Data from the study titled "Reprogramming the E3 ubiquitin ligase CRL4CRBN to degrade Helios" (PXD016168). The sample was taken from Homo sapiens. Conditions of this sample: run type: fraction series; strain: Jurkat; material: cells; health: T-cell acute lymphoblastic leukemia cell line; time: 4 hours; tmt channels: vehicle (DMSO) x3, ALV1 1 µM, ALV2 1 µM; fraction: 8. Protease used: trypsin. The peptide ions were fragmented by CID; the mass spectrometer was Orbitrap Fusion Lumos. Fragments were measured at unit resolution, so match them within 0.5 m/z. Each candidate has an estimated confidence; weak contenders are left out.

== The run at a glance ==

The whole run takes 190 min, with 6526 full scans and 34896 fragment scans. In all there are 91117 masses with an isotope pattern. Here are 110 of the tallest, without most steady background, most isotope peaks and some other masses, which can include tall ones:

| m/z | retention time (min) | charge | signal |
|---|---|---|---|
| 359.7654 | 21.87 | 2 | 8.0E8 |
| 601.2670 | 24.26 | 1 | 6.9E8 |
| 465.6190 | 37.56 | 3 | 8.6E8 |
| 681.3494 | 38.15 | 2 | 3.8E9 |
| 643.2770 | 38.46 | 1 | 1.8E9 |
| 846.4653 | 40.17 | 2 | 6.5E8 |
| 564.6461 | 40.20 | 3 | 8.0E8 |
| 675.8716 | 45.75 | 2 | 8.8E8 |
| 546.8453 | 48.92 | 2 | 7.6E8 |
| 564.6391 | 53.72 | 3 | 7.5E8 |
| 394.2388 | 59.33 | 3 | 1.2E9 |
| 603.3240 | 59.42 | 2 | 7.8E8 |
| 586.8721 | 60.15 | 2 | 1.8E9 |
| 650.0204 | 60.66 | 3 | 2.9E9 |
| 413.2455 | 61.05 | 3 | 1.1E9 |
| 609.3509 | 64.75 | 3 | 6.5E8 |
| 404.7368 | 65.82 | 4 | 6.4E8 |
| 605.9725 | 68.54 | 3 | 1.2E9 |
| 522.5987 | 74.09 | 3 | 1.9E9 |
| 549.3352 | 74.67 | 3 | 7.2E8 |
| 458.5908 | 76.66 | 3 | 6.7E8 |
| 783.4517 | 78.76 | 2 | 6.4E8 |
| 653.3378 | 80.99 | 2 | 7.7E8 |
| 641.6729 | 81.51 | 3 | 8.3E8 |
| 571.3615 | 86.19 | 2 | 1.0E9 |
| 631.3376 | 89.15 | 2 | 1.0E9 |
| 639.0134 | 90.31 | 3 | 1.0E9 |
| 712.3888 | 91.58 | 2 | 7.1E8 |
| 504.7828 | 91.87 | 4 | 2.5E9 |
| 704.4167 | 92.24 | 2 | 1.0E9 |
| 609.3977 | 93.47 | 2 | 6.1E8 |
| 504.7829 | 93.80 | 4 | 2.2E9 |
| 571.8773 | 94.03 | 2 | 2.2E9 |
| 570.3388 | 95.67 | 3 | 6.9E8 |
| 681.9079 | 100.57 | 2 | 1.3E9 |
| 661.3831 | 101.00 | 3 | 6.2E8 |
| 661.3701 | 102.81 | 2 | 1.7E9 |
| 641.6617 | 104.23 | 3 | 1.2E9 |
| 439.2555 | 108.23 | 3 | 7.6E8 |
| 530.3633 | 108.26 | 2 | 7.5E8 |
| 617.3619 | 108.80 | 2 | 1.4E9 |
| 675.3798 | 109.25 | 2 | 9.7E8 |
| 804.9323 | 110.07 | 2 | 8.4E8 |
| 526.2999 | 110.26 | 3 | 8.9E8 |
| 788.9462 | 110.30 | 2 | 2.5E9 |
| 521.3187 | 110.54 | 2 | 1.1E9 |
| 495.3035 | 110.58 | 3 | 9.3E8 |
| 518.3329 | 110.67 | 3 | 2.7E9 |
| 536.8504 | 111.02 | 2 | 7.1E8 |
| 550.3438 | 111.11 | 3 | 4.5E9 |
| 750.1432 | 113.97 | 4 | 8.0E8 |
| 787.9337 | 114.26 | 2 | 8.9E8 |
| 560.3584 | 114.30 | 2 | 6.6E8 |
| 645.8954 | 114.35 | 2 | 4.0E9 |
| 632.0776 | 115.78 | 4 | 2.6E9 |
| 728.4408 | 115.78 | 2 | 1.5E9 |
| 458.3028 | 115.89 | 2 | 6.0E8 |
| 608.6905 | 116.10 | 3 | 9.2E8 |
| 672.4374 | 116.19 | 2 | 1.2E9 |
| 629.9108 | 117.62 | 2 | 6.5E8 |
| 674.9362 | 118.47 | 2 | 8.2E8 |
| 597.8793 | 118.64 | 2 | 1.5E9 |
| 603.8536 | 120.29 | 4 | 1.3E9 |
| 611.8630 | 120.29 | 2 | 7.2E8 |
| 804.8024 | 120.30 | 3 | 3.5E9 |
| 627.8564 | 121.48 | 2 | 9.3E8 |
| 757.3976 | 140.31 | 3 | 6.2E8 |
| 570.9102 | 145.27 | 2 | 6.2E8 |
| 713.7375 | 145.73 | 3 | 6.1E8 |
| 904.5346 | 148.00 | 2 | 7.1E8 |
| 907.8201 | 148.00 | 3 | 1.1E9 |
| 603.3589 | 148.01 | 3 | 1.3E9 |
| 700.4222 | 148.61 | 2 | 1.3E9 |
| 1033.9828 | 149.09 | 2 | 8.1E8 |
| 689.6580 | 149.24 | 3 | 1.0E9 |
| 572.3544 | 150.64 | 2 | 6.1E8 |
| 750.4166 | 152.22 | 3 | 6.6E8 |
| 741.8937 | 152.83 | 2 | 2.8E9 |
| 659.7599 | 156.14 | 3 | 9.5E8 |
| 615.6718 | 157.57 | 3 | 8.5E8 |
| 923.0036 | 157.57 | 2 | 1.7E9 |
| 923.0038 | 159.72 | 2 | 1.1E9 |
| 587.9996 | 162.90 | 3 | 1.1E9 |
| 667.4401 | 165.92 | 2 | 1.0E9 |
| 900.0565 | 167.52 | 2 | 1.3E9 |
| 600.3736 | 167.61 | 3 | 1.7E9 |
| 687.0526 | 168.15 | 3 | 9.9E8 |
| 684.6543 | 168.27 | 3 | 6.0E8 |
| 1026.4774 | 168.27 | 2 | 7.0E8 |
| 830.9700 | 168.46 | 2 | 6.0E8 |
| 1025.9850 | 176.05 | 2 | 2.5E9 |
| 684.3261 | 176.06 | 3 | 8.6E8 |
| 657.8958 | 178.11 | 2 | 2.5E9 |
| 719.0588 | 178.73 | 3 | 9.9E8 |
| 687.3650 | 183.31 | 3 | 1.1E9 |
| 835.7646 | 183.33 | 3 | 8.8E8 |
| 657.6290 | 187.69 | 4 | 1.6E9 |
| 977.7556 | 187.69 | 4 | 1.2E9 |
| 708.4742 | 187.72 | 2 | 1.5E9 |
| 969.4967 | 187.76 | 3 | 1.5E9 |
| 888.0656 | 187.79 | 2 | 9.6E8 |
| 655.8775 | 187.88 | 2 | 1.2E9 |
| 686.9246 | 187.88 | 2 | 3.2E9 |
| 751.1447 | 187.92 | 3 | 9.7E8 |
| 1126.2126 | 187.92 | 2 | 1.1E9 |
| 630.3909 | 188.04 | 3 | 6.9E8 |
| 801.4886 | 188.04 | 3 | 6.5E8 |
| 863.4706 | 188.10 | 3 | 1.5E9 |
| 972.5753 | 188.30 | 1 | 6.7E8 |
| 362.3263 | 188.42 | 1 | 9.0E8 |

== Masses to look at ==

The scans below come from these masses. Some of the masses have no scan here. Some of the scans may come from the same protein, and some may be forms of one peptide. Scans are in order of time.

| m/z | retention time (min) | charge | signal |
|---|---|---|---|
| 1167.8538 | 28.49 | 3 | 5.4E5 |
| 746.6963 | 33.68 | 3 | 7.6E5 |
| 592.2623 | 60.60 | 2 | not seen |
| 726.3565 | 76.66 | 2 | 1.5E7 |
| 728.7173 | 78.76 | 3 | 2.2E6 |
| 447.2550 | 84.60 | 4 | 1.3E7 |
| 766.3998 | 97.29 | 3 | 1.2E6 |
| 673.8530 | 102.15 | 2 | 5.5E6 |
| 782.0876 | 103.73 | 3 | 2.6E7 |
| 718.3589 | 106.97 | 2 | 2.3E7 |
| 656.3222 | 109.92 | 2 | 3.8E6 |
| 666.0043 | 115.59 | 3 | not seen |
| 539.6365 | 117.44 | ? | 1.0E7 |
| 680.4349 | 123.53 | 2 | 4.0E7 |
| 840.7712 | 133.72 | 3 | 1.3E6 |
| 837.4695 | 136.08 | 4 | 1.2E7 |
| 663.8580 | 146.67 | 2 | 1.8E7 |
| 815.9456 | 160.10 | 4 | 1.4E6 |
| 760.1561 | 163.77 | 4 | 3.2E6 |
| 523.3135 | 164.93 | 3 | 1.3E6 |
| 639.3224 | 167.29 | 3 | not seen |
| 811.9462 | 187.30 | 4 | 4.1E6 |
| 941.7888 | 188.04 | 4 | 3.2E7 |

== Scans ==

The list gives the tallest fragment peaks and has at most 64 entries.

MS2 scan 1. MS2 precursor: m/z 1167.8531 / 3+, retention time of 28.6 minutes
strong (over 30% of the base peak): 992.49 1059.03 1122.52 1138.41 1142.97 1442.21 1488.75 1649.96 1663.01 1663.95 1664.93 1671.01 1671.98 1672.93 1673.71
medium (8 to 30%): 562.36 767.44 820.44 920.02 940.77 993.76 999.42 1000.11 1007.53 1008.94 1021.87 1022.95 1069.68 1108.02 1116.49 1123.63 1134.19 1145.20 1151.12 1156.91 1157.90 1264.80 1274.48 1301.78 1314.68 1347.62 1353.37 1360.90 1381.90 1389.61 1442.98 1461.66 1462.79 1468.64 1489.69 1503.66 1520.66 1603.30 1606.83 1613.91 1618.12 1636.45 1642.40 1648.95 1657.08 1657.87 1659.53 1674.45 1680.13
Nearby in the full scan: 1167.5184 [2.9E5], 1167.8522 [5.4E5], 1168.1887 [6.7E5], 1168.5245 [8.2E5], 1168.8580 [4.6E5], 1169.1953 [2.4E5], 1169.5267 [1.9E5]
Identified fragments: no ion series assigned
Proposed peptide: none found

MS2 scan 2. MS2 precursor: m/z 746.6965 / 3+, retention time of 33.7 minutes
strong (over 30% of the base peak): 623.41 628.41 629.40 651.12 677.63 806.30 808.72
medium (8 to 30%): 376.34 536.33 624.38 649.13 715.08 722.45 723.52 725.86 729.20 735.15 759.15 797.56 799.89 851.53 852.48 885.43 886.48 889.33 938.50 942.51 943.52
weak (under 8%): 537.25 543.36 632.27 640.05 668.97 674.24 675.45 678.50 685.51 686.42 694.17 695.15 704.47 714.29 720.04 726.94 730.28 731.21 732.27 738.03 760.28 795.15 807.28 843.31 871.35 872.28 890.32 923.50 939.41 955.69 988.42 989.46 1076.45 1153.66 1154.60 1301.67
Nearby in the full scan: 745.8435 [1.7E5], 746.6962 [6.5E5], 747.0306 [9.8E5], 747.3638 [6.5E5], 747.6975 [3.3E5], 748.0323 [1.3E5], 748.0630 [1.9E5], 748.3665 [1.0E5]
Identified fragments: 376.34 y1 +K(+229.16); 536.33 y2 +C(+57.02); 623.41 y3 +S; 722.45 y4 +V; 851.53 y5 +E; 938.50 y6 +S; 543.36 y7++ +M(+15.99); 649.13 y9++ +PN; 677.63 y10++ +G; 806.30 y12++ +PC(+57.02); 955.69 y16++; 628.41 b5; 885.43 b7 +PC(+57.02); 942.51 b8 +G; 1153.66 b10 +PN; 651.12 b11++ +M(+15.99); 759.15 b13++ +SE; 808.72 b14++ +V; 704.47 y4-H2O; 537.25 y2 isotope; 624.38 y3 isotope; 629.40 b5 isotope; 723.52 y4 isotope; 939.41 y6 isotope; 1154.60 b10 isotope
Proposed peptide: (+229.16)-VGGGQPC(+57.02)GPNM(+15.99)SEVSC(+57.02)K(+229.16), 99%

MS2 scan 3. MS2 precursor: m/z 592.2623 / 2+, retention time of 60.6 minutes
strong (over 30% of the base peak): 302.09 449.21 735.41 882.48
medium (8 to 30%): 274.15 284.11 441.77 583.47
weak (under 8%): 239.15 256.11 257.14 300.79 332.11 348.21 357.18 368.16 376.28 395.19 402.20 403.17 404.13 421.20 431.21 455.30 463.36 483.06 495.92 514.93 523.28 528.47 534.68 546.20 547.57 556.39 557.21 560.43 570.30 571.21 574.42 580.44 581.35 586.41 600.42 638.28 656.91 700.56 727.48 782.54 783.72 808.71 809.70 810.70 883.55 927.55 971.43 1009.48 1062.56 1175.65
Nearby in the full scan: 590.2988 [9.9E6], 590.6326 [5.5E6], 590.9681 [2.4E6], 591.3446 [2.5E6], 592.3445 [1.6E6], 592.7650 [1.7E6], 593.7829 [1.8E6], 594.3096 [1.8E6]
Identified fragments: 395.19 y3 +GYR; 523.28 y4 +Q; 638.28 y5 +D; 735.41 y6 +P; 882.48 y7 +F; 441.77 y7++; 302.09 b2 +DW; 449.21 b3 +F; 546.20 b4 +P; 284.11 b2-H2O; 431.21 b3-H2O; 274.15 a2; 583.47 precursor-H2O++; 883.55 y7 isotope
Proposed peptide: DWFPDQGYR, 99%

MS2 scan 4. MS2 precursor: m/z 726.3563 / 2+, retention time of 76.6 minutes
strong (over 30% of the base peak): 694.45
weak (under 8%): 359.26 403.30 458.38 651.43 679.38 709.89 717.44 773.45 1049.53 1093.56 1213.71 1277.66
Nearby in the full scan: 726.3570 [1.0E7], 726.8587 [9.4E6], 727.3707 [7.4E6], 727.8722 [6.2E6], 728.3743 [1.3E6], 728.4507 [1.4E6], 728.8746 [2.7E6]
Identified fragments: 403.30 y3 +LDR; 679.38 y5 +M(+15.99)E; 1093.56 y8 +VWE; 359.26 b1 +(+229.16)-E; 458.38 b2 +V; 773.45 b4 +WE; 1049.53 b6 +M(+15.99)E; 1277.66 b8 +LD; 717.44 precursor-H2O++
Proposed peptide: (+229.16)-EVWEM(+15.99)ELDR, 90%

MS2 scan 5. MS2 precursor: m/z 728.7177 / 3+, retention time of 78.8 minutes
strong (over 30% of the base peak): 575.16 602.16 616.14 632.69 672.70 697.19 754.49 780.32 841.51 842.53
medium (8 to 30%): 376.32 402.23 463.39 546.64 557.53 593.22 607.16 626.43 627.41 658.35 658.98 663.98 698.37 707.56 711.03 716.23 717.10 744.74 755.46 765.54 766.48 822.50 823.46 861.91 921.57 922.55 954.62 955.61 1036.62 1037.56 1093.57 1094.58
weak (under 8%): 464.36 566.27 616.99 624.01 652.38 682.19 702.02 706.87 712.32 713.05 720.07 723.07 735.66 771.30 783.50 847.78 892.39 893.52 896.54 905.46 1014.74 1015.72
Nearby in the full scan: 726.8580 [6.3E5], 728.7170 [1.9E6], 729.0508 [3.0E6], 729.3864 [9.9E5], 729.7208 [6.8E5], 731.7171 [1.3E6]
Identified fragments: 376.32 y1 +K(+229.16); 463.39 y2 +S; 626.43 y3 +Y; 754.49 y5 +GA; 841.51 y6 +S; 954.62 y7 +L; 546.64 y8++ +H; 575.16 y9++ +G; 632.69 y10++ +N(+0.98); 682.19 y11++ +V; 402.23 b2 +(+229.16)-GD; 652.38 b4 +YS; 765.54 b5 +I; 822.50 b6 +G; 921.57 b7 +V; 1036.62 b8 +N(+0.98); 1093.57 b9 +G; 616.14 b10++ +H; 672.70 b11++ +L; 716.23 b12++ +S; 744.74 b13++ +G; 780.32 b14++ +A; 706.87 b12-H2O++; 464.36 y2 isotope; 627.41 y3 isotope; 842.53 y6 isotope; 1037.56 b8 isotope; 1094.58 b9 isotope
Proposed peptide: (+229.16)-GDYSIGVN(+0.98)GHLSGAYSK(+229.16), 98%

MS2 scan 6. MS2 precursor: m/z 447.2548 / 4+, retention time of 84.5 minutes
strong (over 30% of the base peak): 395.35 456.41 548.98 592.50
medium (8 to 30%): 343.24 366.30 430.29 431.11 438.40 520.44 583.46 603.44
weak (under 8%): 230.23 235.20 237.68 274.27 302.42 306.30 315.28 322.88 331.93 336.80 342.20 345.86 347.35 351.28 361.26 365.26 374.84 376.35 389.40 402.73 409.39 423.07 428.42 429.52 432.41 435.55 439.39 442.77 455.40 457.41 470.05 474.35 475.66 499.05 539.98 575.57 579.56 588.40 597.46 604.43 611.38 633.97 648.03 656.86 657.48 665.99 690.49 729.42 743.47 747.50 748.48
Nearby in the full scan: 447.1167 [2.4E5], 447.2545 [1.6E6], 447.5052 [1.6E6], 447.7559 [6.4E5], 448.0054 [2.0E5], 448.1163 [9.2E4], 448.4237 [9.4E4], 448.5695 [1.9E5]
Identified fragments: 361.26 y3 +SVR; 474.35 y4 +L; 611.38 y5 +H; 520.44 y8++ +YQH; 548.98 y9++ +G; 592.50 y10++ +S; 395.35 y10+++; 665.99 y11++ +F; 343.24 b1 +(+229.16)-L; 456.41 b2 +L; 603.44 b3 +F; 690.49 b4 +S; 747.50 b5 +G; 588.40 b8++ +YQH; 583.46 y10-H2O++; 457.41 b2 isotope; 604.43 b3 isotope
Proposed peptide: (+229.16)-LLFSGYQHHLSVR, 99%

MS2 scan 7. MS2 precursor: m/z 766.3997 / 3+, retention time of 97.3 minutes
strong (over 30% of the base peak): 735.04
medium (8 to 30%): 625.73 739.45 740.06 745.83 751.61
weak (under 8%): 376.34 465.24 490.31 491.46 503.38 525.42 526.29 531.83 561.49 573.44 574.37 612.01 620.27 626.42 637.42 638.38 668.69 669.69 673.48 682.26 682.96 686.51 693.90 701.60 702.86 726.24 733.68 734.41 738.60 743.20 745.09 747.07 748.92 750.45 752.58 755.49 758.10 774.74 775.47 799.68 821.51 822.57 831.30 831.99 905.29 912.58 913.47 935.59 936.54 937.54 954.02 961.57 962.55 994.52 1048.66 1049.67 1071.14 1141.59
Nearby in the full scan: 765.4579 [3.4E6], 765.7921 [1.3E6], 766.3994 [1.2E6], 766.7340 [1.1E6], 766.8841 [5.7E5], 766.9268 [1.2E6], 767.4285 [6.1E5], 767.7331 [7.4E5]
Identified fragments: 376.34 y1 +K(+229.16); 637.42 y3 +M(+15.99)N; 750.45 y4 +I; 821.51 y5 +A; 935.59 y6 +N; 1048.66 y7 +L; 912.58 b5; 1049.67 b6 +H; 625.73 b8++ +AE; 961.57 b14++; 638.38 y3 isotope
Proposed peptide: (+229.16)-YPYVC(+57.02)HAELNAIM(+15.99)NK(+229.16), 99%

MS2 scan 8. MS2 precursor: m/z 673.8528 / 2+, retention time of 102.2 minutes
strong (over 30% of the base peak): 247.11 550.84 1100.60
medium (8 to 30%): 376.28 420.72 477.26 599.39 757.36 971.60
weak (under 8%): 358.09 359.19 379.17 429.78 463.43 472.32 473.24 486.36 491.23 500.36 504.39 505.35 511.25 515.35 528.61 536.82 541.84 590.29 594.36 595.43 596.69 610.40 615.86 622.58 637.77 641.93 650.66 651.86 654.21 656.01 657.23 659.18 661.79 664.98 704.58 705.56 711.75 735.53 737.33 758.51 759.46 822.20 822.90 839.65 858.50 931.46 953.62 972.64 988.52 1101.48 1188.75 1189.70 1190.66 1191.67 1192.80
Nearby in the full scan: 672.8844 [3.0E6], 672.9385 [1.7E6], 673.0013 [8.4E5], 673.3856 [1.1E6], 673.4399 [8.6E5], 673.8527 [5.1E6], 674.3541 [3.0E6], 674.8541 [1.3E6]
Identified fragments: 247.11 y2 +PM; 376.28 y3 +E; 590.29 y5 +TI; 511.25 b3 +(+229.16)-SGH; 610.40 b4 +V; 757.36 b5 +F; 858.50 b6 +T; 429.78 b6++; 971.60 b7 +I; 486.36 b7++; 1100.60 b8 +E; 550.84 b8++; 599.39 b9++ +P; 358.09 y3-H2O; 420.72 b6-H2O++; 953.62 b7-H2O; 477.26 b7-H2O++; 664.98 precursor-H2O++; 758.51 b5 isotope; 972.64 b7 isotope; 1101.48 b8 isotope
Proposed peptide: (+229.16)-SGHVFTIEPM, 99%

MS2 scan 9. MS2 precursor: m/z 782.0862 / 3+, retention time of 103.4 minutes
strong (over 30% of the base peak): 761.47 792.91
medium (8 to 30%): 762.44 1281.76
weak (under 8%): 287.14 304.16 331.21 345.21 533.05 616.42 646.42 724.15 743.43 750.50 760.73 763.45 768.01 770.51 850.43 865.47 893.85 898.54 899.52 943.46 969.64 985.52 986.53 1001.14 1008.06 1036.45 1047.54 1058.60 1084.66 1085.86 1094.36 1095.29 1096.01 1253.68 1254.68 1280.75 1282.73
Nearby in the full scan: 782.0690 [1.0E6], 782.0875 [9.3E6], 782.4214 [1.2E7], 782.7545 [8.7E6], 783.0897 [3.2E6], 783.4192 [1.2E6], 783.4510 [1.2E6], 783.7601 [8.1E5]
Identified fragments: 331.21 y3 +GVR; 616.42 y6 +GVE; 898.54 y9 +PAN; 985.52 y10 +S; 1084.66 y11 +V; 1280.75 y13 +PV; 792.91 y15++ +FR; 345.21 b1 +(+229.16)-D; 646.42 b4 +TSL; 761.47 b5 +D; 533.05 b7++ +FR; 724.15 b11++; 1085.86 b19++; 762.44 b5 isotope
Proposed peptide: (+229.16)-DTSLDFRPVVSPANGVEGVR, 99%

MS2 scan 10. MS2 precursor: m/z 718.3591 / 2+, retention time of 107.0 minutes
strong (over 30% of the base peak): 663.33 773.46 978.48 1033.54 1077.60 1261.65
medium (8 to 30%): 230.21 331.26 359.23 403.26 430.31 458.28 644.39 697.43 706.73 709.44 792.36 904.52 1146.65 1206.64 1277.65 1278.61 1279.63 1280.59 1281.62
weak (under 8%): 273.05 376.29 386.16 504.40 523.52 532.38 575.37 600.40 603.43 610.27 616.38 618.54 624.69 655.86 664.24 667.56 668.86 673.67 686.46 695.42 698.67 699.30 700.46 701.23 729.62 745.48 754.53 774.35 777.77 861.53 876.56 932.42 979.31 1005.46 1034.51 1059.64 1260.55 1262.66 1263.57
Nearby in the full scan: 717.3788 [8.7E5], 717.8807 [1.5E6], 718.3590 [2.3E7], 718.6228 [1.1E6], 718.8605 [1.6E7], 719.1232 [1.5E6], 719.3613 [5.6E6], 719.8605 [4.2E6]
Against scan 4, the neutral mass is about 15.99 Da lighter. The peaks in common include scan 4's b1, b2, b4 and y3. Shifted by that mass: scan 4's b6 to 1033.54, b8 to 1261.65, y5 to 663.33, y8 to 1077.60.
Identified fragments: 403.26 y3 +LDR; 532.38 y4 +E; 663.33 y5 +M; 792.36 y6 +E; 978.48 y7 +W; 1077.60 y8 +V; 359.23 b1 +(+229.16)-E; 458.28 b2 +V; 644.39 b3 +W; 773.46 b4 +E; 904.52 b5 +M; 1033.54 b6 +E; 1146.65 b7 +L; 1261.65 b8 +D; 386.16 y3-NH3; 1059.64 y8-H2O; 331.26 a1; 430.31 a2; 616.38 a3; 745.48 a4; 876.56 a5; 709.44 precursor-H2O++; 664.24 y5 isotope; 979.31 y7 isotope; 1034.51 b6 isotope; 1262.66 b8 isotope
Proposed peptide: (+229.16)-EVWEMELDR, 99%

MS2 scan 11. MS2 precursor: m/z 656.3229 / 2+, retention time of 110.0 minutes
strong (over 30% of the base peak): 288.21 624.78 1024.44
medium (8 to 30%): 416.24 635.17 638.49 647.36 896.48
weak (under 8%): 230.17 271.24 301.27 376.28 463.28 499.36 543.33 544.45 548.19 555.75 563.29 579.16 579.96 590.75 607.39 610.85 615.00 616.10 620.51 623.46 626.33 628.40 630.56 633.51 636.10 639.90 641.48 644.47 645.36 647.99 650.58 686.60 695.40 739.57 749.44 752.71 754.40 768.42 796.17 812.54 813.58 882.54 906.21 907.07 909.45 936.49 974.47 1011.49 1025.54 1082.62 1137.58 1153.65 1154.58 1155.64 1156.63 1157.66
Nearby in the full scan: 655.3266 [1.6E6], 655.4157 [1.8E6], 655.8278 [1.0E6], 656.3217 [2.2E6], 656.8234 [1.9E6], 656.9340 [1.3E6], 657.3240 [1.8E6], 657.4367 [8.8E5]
Identified fragments: 288.21 y2 +IR; 896.48 y6; 1011.49 y7 +D; 301.27 b1 +(+229.16)-A; 416.24 b2 +D; 909.45 b5 +FWC(+57.02); 1024.44 b6 +D; 1137.58 b7 +I; 271.24 y2-NH3; 647.36 precursor-H2O++; 1025.54 b6 isotope
Proposed peptide: (+229.16)-ADFWC(+57.02)DIR, 99%

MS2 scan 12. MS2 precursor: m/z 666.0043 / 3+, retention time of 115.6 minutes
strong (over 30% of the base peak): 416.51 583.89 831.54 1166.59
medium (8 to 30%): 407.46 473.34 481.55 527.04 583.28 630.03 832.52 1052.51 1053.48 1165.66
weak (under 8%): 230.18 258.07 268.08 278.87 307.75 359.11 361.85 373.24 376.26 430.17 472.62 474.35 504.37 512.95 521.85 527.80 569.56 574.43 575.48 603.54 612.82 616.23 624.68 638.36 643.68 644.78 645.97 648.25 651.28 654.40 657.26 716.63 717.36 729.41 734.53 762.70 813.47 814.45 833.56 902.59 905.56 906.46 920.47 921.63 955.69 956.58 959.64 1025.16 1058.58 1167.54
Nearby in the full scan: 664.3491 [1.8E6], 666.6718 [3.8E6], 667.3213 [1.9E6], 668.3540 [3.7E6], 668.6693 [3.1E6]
Identified fragments: 376.26 y1 +K(+229.16); 473.34 y2 +P; 574.43 y3 +T; 831.54 y5 +PC(+57.02); 416.51 y5++; 905.56 b6; 1052.51 b7 +F; 527.04 b7++; 1165.66 b8 +I; 583.28 b8++; 813.47 y5-H2O; 814.45 y5-NH3; 407.46 y5-H2O++; 474.35 y2 isotope; 575.48 y3 isotope; 906.46 b6 isotope
Proposed peptide: (+229.16)-GDLN(+0.98)DC(+57.02)FIPC(+57.02)TPK(+229.16), 95%

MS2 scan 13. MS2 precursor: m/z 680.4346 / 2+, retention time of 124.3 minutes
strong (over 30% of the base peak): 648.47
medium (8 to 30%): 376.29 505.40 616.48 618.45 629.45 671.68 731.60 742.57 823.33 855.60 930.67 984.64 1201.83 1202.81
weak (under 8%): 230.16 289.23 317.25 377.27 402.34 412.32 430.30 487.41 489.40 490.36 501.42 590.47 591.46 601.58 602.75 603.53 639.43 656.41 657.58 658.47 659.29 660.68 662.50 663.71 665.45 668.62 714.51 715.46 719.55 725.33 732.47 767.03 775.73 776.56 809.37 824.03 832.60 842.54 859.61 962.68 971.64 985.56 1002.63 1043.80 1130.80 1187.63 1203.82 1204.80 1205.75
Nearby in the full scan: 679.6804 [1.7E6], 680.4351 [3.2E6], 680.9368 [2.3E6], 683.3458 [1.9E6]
Identified fragments: 376.29 y1 +K(+229.16); 505.40 y2 +E; 618.45 y3 +I; 731.60 y4 +L; 859.61 y5 +Q; 930.67 y6 +A; 1043.80 y7 +I; 317.25 b1 +(+229.16)-S; 430.30 b2 +I; 501.42 b3 +A; 629.45 b4 +Q; 742.57 b5 +L; 855.60 b6 +I; 984.64 b7 +E; 402.34 a2; 671.68 precursor-H2O++; 377.27 y1 isotope; 732.47 y4 isotope; 985.56 b7 isotope
Proposed peptide: (+229.16)-SIAQLIEK(+229.16), 99%

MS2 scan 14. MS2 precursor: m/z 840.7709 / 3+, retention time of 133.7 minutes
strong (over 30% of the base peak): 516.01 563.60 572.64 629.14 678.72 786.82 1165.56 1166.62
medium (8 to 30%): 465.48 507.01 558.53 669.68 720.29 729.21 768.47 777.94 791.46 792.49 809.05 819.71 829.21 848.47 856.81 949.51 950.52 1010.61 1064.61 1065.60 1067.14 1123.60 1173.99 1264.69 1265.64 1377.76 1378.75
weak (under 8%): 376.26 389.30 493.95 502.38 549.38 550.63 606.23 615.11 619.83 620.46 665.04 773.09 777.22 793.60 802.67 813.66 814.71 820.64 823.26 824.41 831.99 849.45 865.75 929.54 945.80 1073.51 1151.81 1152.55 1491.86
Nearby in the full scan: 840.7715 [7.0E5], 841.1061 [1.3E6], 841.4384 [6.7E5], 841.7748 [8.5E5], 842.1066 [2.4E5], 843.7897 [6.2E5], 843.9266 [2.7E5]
Identified fragments: 389.30 y3 +LTR; 502.38 y4 +I; 791.46 y6 +C(+57.02)E; 848.47 y7 +G; 949.51 y8 +T; 1064.61 y9 +D; 1165.56 y10 +T; 1264.69 y11 +V; 1377.76 y12 +L; 792.49 b5; 465.48 b6++ +H; 516.01 b7++ +T; 572.64 b8++ +L; 629.14 b9++ +L; 678.72 b10++ +V; 729.21 b11++ +T; 786.82 b12++ +D; 865.75 b14++ +TG; 945.80 b15++ +C(+57.02); 1173.99 b19++; 793.60 b5 isotope; 849.45 y7 isotope; 950.52 y8 isotope; 1065.60 y9 isotope; 1166.62 y10 isotope; 1378.75 y12 isotope
Proposed peptide: (+229.16)-SAQFEHTLLVTDTGC(+57.02)EILTR, 99%

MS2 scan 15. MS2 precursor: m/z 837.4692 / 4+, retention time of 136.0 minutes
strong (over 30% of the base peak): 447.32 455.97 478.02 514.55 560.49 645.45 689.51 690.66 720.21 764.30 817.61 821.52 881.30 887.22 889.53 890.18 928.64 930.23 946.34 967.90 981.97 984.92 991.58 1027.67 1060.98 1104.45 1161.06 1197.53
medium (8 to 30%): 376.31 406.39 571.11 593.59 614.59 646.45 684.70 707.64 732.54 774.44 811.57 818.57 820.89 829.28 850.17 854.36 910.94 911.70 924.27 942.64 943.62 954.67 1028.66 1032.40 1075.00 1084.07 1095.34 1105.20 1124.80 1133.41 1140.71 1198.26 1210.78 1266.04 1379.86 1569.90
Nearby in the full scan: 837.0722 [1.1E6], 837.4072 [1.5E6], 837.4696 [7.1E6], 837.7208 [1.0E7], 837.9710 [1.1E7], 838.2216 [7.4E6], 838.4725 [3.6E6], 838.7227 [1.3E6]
Identified fragments: 376.31 y1 +K(+229.16); 447.32 y2 +A; 560.49 y3 +L; 689.51 y4 +E; 817.61 y5 +Q; 954.67 y6 +H; 478.02 y6++; 1379.86 y10; 889.53 y13++ +HNF; 593.59 y13+++; 946.34 y14++ +I; 981.97 y15++ +A; 1032.40 y16++ +T; 1060.98 y17++ +G; 707.64 y17+++; 1104.45 y18++ +S; 1161.06 y19++ +L; 774.44 y19+++; 645.45 b4; 928.64 b7 +PSV; 1027.67 b8 +V; 1140.71 b9 +L; 571.11 b9++; 614.59 b10++ +S; 1569.90 b14; 854.36 b15++ +H; 910.94 b16++ +N; 984.92 b17++ +F; 1084.07 b19++ +PT; 1133.41 b20++ +V; 1197.53 b21++ +Q; 1266.04 b22++ +H; 887.22 b23+++ +Q; 930.23 b24+++ +E; 967.90 b25+++ +L; 991.58 b26+++ +A; 1095.34 y18-H2O++; 811.57 b6-H2O; 720.21 b13-H2O++; 646.45 b4 isotope; 818.57 y5 isotope; 1028.66 b8 isotope
Proposed peptide: (+229.16)-SLSQPSVVLSGTAIHNFPTVQHQELAK(+229.16), 99%

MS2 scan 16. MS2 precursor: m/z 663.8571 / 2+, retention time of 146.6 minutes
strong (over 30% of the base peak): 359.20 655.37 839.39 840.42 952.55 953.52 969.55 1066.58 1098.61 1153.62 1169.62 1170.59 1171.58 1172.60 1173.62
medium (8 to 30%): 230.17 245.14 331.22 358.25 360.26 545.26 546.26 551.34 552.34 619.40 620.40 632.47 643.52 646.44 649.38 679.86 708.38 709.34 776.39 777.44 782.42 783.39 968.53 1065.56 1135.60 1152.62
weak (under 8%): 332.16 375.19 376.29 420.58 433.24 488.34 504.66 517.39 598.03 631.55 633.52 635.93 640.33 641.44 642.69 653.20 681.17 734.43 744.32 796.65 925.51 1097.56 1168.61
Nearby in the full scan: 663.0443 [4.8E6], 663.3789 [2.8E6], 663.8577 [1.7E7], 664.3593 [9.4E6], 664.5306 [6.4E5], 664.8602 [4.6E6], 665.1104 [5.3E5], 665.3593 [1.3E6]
Identified fragments: 375.19 y3 +ISR; 488.34 y4 +I; 619.40 y5 +M; 782.42 y6 +Y; 968.53 y7 +W; 359.20 b1 +(+229.16)-E; 545.26 b2 +W; 708.38 b3 +Y; 839.39 b4 +M; 952.55 b5 +I; 1065.56 b6 +I; 1152.62 b7 +S; 358.25 y3-NH3; 331.22 a1; 517.39 a2; 245.14 y2-NH3 or y4++; 360.26 b1 isotope
Proposed peptide: (+229.16)-EWYMIISR, 99%

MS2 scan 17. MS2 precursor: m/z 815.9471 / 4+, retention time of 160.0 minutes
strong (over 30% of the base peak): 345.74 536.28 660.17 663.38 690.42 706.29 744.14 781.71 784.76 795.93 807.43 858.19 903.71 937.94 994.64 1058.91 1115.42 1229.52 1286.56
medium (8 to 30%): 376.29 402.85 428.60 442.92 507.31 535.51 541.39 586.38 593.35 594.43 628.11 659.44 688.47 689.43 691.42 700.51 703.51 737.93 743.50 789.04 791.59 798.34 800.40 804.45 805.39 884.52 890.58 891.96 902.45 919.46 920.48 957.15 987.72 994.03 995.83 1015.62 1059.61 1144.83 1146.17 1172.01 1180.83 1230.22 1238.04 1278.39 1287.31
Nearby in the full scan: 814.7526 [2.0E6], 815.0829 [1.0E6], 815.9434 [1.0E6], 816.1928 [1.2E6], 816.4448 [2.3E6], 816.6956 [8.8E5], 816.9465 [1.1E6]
Identified fragments: 376.29 y1 +K(+229.16); 536.28 y2 +C(+57.02); 593.35 y3 +G; 690.42 y4 +P; 345.74 y4++; 804.45 y5 +N; 402.85 y5++; 919.46 y6 +D; 541.39 b3 +(+229.16)-VVL; 688.47 b4 +M(+15.99); 884.52 b6 +PV; 937.94 b16++; 994.03 b17++ +I; 1058.91 b18++ +E; 1115.42 b19++ +L; 1172.01 b20++ +L; 1229.52 b21++ +D; 1286.56 b22++ +N; 902.45 y6-NH3; 594.43 y3 isotope; 691.42 y4 isotope; 805.39 y5 isotope; 920.48 y6 isotope
Proposed peptide: (+229.16)-VVLM(+15.99)PVNAGQPLHASNIELLDNPGC(+57.02)K(+229.16), 99%

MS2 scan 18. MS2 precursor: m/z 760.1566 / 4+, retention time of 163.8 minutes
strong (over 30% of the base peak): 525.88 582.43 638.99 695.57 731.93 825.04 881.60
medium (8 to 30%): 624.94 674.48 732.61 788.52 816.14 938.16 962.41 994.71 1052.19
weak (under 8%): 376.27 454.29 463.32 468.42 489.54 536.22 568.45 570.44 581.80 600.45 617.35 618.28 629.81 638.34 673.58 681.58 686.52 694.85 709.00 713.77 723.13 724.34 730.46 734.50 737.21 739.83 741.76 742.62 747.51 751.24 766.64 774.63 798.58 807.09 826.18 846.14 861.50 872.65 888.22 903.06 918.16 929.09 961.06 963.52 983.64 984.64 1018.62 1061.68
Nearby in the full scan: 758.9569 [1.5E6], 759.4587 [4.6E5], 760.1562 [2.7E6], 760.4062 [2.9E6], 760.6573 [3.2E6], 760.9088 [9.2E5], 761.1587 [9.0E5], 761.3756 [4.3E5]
Identified fragments: 376.27 y1 +K(+229.16); 463.32 y2 +S; 600.45 y3 +H; 861.50 y5 +TC(+57.02); 962.41 y6 +T; 1061.68 y7 +V; 674.48 y10++ +NAT; 731.93 y11++ +N(+0.98); 825.04 y12++ +W; 881.60 y13++ +L; 938.16 y14++ +L; 994.71 y15++ +L; 1052.19 y16++ +D; 570.44 b4; 798.58 b6 +PM; 525.88 b8++ +HD; 638.99 b10++ +LL; 695.57 b11++ +L; 788.52 b12++ +W; 846.14 b13++ +N(+0.98); 903.06 b14++ +N; 816.14 y12-H2O++; 963.52 y6 isotope
Proposed peptide: (+229.16)-IVGAPMHDLLLWN(+0.98)NATVTTC(+57.02)HSK(+229.16), 85%; else (+229.16)-IVGAPMHDLLLWNN(+0.98)ATVTTC(+57.02)HSK(+229.16), 10%

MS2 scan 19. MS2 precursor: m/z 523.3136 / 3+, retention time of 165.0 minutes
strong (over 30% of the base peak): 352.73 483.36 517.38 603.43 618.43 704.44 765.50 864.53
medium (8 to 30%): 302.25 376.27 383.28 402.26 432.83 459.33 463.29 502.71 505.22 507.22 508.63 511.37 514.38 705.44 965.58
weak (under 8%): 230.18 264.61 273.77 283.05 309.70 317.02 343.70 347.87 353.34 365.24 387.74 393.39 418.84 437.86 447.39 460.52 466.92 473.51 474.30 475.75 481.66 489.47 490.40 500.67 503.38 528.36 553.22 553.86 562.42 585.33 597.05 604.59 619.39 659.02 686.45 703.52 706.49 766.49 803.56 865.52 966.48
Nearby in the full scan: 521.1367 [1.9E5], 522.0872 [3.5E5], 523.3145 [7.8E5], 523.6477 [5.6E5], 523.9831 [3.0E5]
Identified fragments: 376.27 y1 +K(+229.16); 463.29 y2 +S; 603.43 y4 +GT(-18.01); 302.25 y4++; 704.44 y5 +T; 352.73 y5++; 803.56 y6 +V; 402.26 y6++; 475.75 y7++ +F; 618.43 b3 +(+229.16)-FLQ; 765.50 b4 +F; 383.28 b4++; 864.53 b5 +V; 432.83 b5++; 965.58 b6 +T; 483.36 b6++; 528.36 y3-H2O; 585.33 y4-H2O; 686.45 y5-H2O; 502.71 b7-H2O++; 517.38 precursor-H2O+++; 604.59 y4 isotope; 619.39 b3 isotope; 705.44 y5 isotope; 766.49 b4 isotope; 865.52 b5 isotope; 966.48 b6 isotope
Proposed peptide: (+229.16)-FLQFVTGT(-18.01)SK(+229.16), 85%

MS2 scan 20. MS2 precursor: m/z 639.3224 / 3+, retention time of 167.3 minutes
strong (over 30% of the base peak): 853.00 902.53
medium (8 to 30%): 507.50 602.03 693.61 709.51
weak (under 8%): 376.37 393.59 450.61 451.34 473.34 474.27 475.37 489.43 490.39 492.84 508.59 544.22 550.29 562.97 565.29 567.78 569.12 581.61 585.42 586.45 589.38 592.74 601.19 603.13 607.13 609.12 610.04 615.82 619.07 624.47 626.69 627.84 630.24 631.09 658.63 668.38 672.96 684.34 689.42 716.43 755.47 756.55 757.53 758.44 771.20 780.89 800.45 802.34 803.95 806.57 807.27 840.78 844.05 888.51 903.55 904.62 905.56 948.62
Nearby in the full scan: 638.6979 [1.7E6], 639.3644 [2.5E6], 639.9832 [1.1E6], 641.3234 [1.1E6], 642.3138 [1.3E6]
Identified fragments: no ion series assigned
Proposed peptide: none found

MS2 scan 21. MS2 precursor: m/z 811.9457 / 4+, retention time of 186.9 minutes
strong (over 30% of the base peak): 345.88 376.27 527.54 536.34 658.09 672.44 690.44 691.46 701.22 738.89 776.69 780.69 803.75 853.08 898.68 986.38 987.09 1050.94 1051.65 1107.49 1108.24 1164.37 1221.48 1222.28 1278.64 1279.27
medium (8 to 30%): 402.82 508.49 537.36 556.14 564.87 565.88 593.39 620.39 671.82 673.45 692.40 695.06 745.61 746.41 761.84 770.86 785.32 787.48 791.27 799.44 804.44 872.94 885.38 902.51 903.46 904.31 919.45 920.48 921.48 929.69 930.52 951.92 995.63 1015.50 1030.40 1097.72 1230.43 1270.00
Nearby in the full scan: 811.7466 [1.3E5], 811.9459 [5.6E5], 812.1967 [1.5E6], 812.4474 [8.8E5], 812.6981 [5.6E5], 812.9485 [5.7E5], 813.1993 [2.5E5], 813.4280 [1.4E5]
Compared with scan 17, this peptide measures about 16.01 Da lighter. Recurring here: that scan's y1, y2, y3, y4, y4++, y5, y5++ and y6. Shifted by that mass, divided by the ion's charge: scan 17's b4 to 672.44, b16++ to 929.69, b17++ to 986.38, b18++ to 1050.94, b19++ to 1107.49.
Identified fragments: 376.27 y1 +K(+229.16); 536.34 y2 +C(+57.02); 593.39 y3 +G; 690.44 y4 +P; 345.88 y4++; 804.44 y5 +N; 402.82 y5++; 919.45 y6 +D; 672.44 b4; 872.94 b15++; 929.69 b16++ +N; 986.38 b17++ +I; 1050.94 b18++ +E; 1107.49 b19++ +L; 1221.48 b21++ +LD; 1278.64 b22++ +N; 1015.50 y7-NH3; 902.51 y23+++ or y6-NH3; 537.36 y2 isotope; 673.45 b4 isotope; 691.46 y4 isotope
Proposed peptide: (+229.16)-VVLMPVNAGQPLHASNIELLDNPGC(+57.02)K(+229.16), 99%

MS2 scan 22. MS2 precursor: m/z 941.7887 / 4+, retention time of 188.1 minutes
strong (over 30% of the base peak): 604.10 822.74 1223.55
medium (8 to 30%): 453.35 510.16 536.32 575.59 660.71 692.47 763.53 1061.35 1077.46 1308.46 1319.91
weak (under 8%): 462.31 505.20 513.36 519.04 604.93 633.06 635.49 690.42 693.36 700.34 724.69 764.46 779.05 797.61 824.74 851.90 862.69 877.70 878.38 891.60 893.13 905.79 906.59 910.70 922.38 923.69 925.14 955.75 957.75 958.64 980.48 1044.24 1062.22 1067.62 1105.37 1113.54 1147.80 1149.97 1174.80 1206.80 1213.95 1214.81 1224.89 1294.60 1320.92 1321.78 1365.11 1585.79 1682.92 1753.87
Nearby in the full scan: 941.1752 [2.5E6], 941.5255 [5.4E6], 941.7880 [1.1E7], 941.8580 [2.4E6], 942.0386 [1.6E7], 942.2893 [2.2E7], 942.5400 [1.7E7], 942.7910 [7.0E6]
Identified fragments: 536.32 y2 +C(+57.02)K(+229.16); 635.49 y3 +V; 692.47 y4 +G; 763.53 y5 +A; 862.69 y6 +V; 1061.35 y18++; 1174.80 y20++ +NL; 1223.55 y21++ +P; 1308.46 y23++ +GL; 1682.92 y30++; 513.36 b3 +(+229.16)-GLL; 923.69 b7; 1149.97 b9 +IL; 575.59 b9++; 1206.80 b10 +G; 604.10 b10++; 1319.91 b11 +L; 660.71 b11++; 822.74 b6 or b14++; 693.36 y4 isotope; 764.46 y5 isotope; 1320.92 b11 isotope
Proposed peptide: (+229.16)-GLLPLVTILGLPNLPIDFPTSAAC(+57.02)QAVAGVC(+57.02)K(+229.16), 99%

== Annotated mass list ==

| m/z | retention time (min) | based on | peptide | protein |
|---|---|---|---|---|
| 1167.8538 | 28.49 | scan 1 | not assigned | - |
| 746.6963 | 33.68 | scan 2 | (+229.16)-VGGGQPC(+57.02)GPNM(+15.99)SEVSC(+57.02)K(+229.16) | DCTD |
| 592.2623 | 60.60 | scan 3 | DWFPDQGYR | PRRC2C |
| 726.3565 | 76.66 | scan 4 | (+229.16)-EVWEM(+15.99)ELDR | RNF214 |
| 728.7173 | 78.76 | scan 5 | (+229.16)-GDYSIGVN(+0.98)GHLSGAYSK(+229.16) | ITPR2 |
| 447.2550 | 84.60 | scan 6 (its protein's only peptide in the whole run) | (+229.16)-LLFSGYQHHLSVR | CLN6 (rests on one peptide) |
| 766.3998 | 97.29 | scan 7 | (+229.16)-YPYVC(+57.02)HAELNAIM(+15.99)NK(+229.16) | DCTD (or a close relative) |
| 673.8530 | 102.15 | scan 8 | (+229.16)-SGHVFTIEPM | METAP1 |
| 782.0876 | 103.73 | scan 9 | (+229.16)-DTSLDFRPVVSPANGVEGVR | RNF214 |
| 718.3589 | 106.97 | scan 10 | (+229.16)-EVWEMELDR | RNF214 |
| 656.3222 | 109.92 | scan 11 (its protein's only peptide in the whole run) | (+229.16)-ADFWC(+57.02)DIR | SFMBT1 (rests on one peptide) |
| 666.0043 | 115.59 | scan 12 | (+229.16)-GDLN(+0.98)DC(+57.02)FIPC(+57.02)TPK(+229.16) | MTHFD1 |
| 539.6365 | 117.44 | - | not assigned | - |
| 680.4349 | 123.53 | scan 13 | (+229.16)-SIAQLIEK(+229.16) | CIP2A |
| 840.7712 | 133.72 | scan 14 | (+229.16)-SAQFEHTLLVTDTGC(+57.02)EILTR | METAP1 |
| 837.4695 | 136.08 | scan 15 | (+229.16)-SLSQPSVVLSGTAIHNFPTVQHQELAK(+229.16) | PRRC2C |
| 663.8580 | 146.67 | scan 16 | (+229.16)-EWYMIISR | HUWE1 |
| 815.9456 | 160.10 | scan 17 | (+229.16)-VVLM(+15.99)PVNAGQPLHASNIELLDNPGC(+57.02)K(+229.16) | ITPR2 |
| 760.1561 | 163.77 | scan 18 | (+229.16)-IVGAPMHDLLLWN(+0.98)NATVTTC(+57.02)HSK(+229.16) (site uncertain) | MTHFD1 |
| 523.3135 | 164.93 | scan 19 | (+229.16)-FLQFVTGT(-18.01)SK(+229.16) | HUWE1 |
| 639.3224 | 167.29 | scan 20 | not assigned | - |
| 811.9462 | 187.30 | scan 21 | (+229.16)-VVLMPVNAGQPLHASNIELLDNPGC(+57.02)K(+229.16) | ITPR2 |
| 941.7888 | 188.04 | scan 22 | (+229.16)-GLLPLVTILGLPNLPIDFPTSAAC(+57.02)QAVAGVC(+57.02)K(+229.16) | HUWE1 |

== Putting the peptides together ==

- Scans 2 and 7: 2 peptides of Isoform 2 of Deoxycytidylate deaminase (DCTD, P32321-2). These scans cover residues 2-18 and 90-104 of its 189 residues. 1 of the peptides could also come from a close relative.
- Scans 3 and 15: 2 peptides of Protein PRRC2C (PRRC2C, Q9Y520). These scans cover residues 1178-1186 and 2477-2503 of its 2896 residues.
- Scans 4, 9 and 10: 2 peptides of RING finger protein 214 (RNF214, Q8ND24). These scans cover residues 166-185 and 321-329 of its 703 residues.
- Scans 5, 17 and 21: 2 peptides of Inositol 1,4,5-trisphosphate-gated calcium channel ITPR2 (ITPR2, Q14571). These scans cover residues 182-207 and 1706-1722 of its 2701 residues.
- Scans 8 and 14: 2 peptides of Methionine aminopeptidase 1 (METAP1, P53582). These scans cover residues 320-329 and 354-373 of its 386 residues.
- Scans 12 and 18: 2 peptides of C-1-tetrahydrofolate synthase, cytoplasmic (MTHFD1, P11586). These scans cover residues 138-150 and 176-198 of its 935 residues.
- Scans 16, 19 and 22: 3 peptides of E3 ubiquitin-protein ligase HUWE1 (HUWE1, Q7Z6Z7). These scans cover residues 798-829, 4064-4071 and 4296-4305 of its 4374 residues.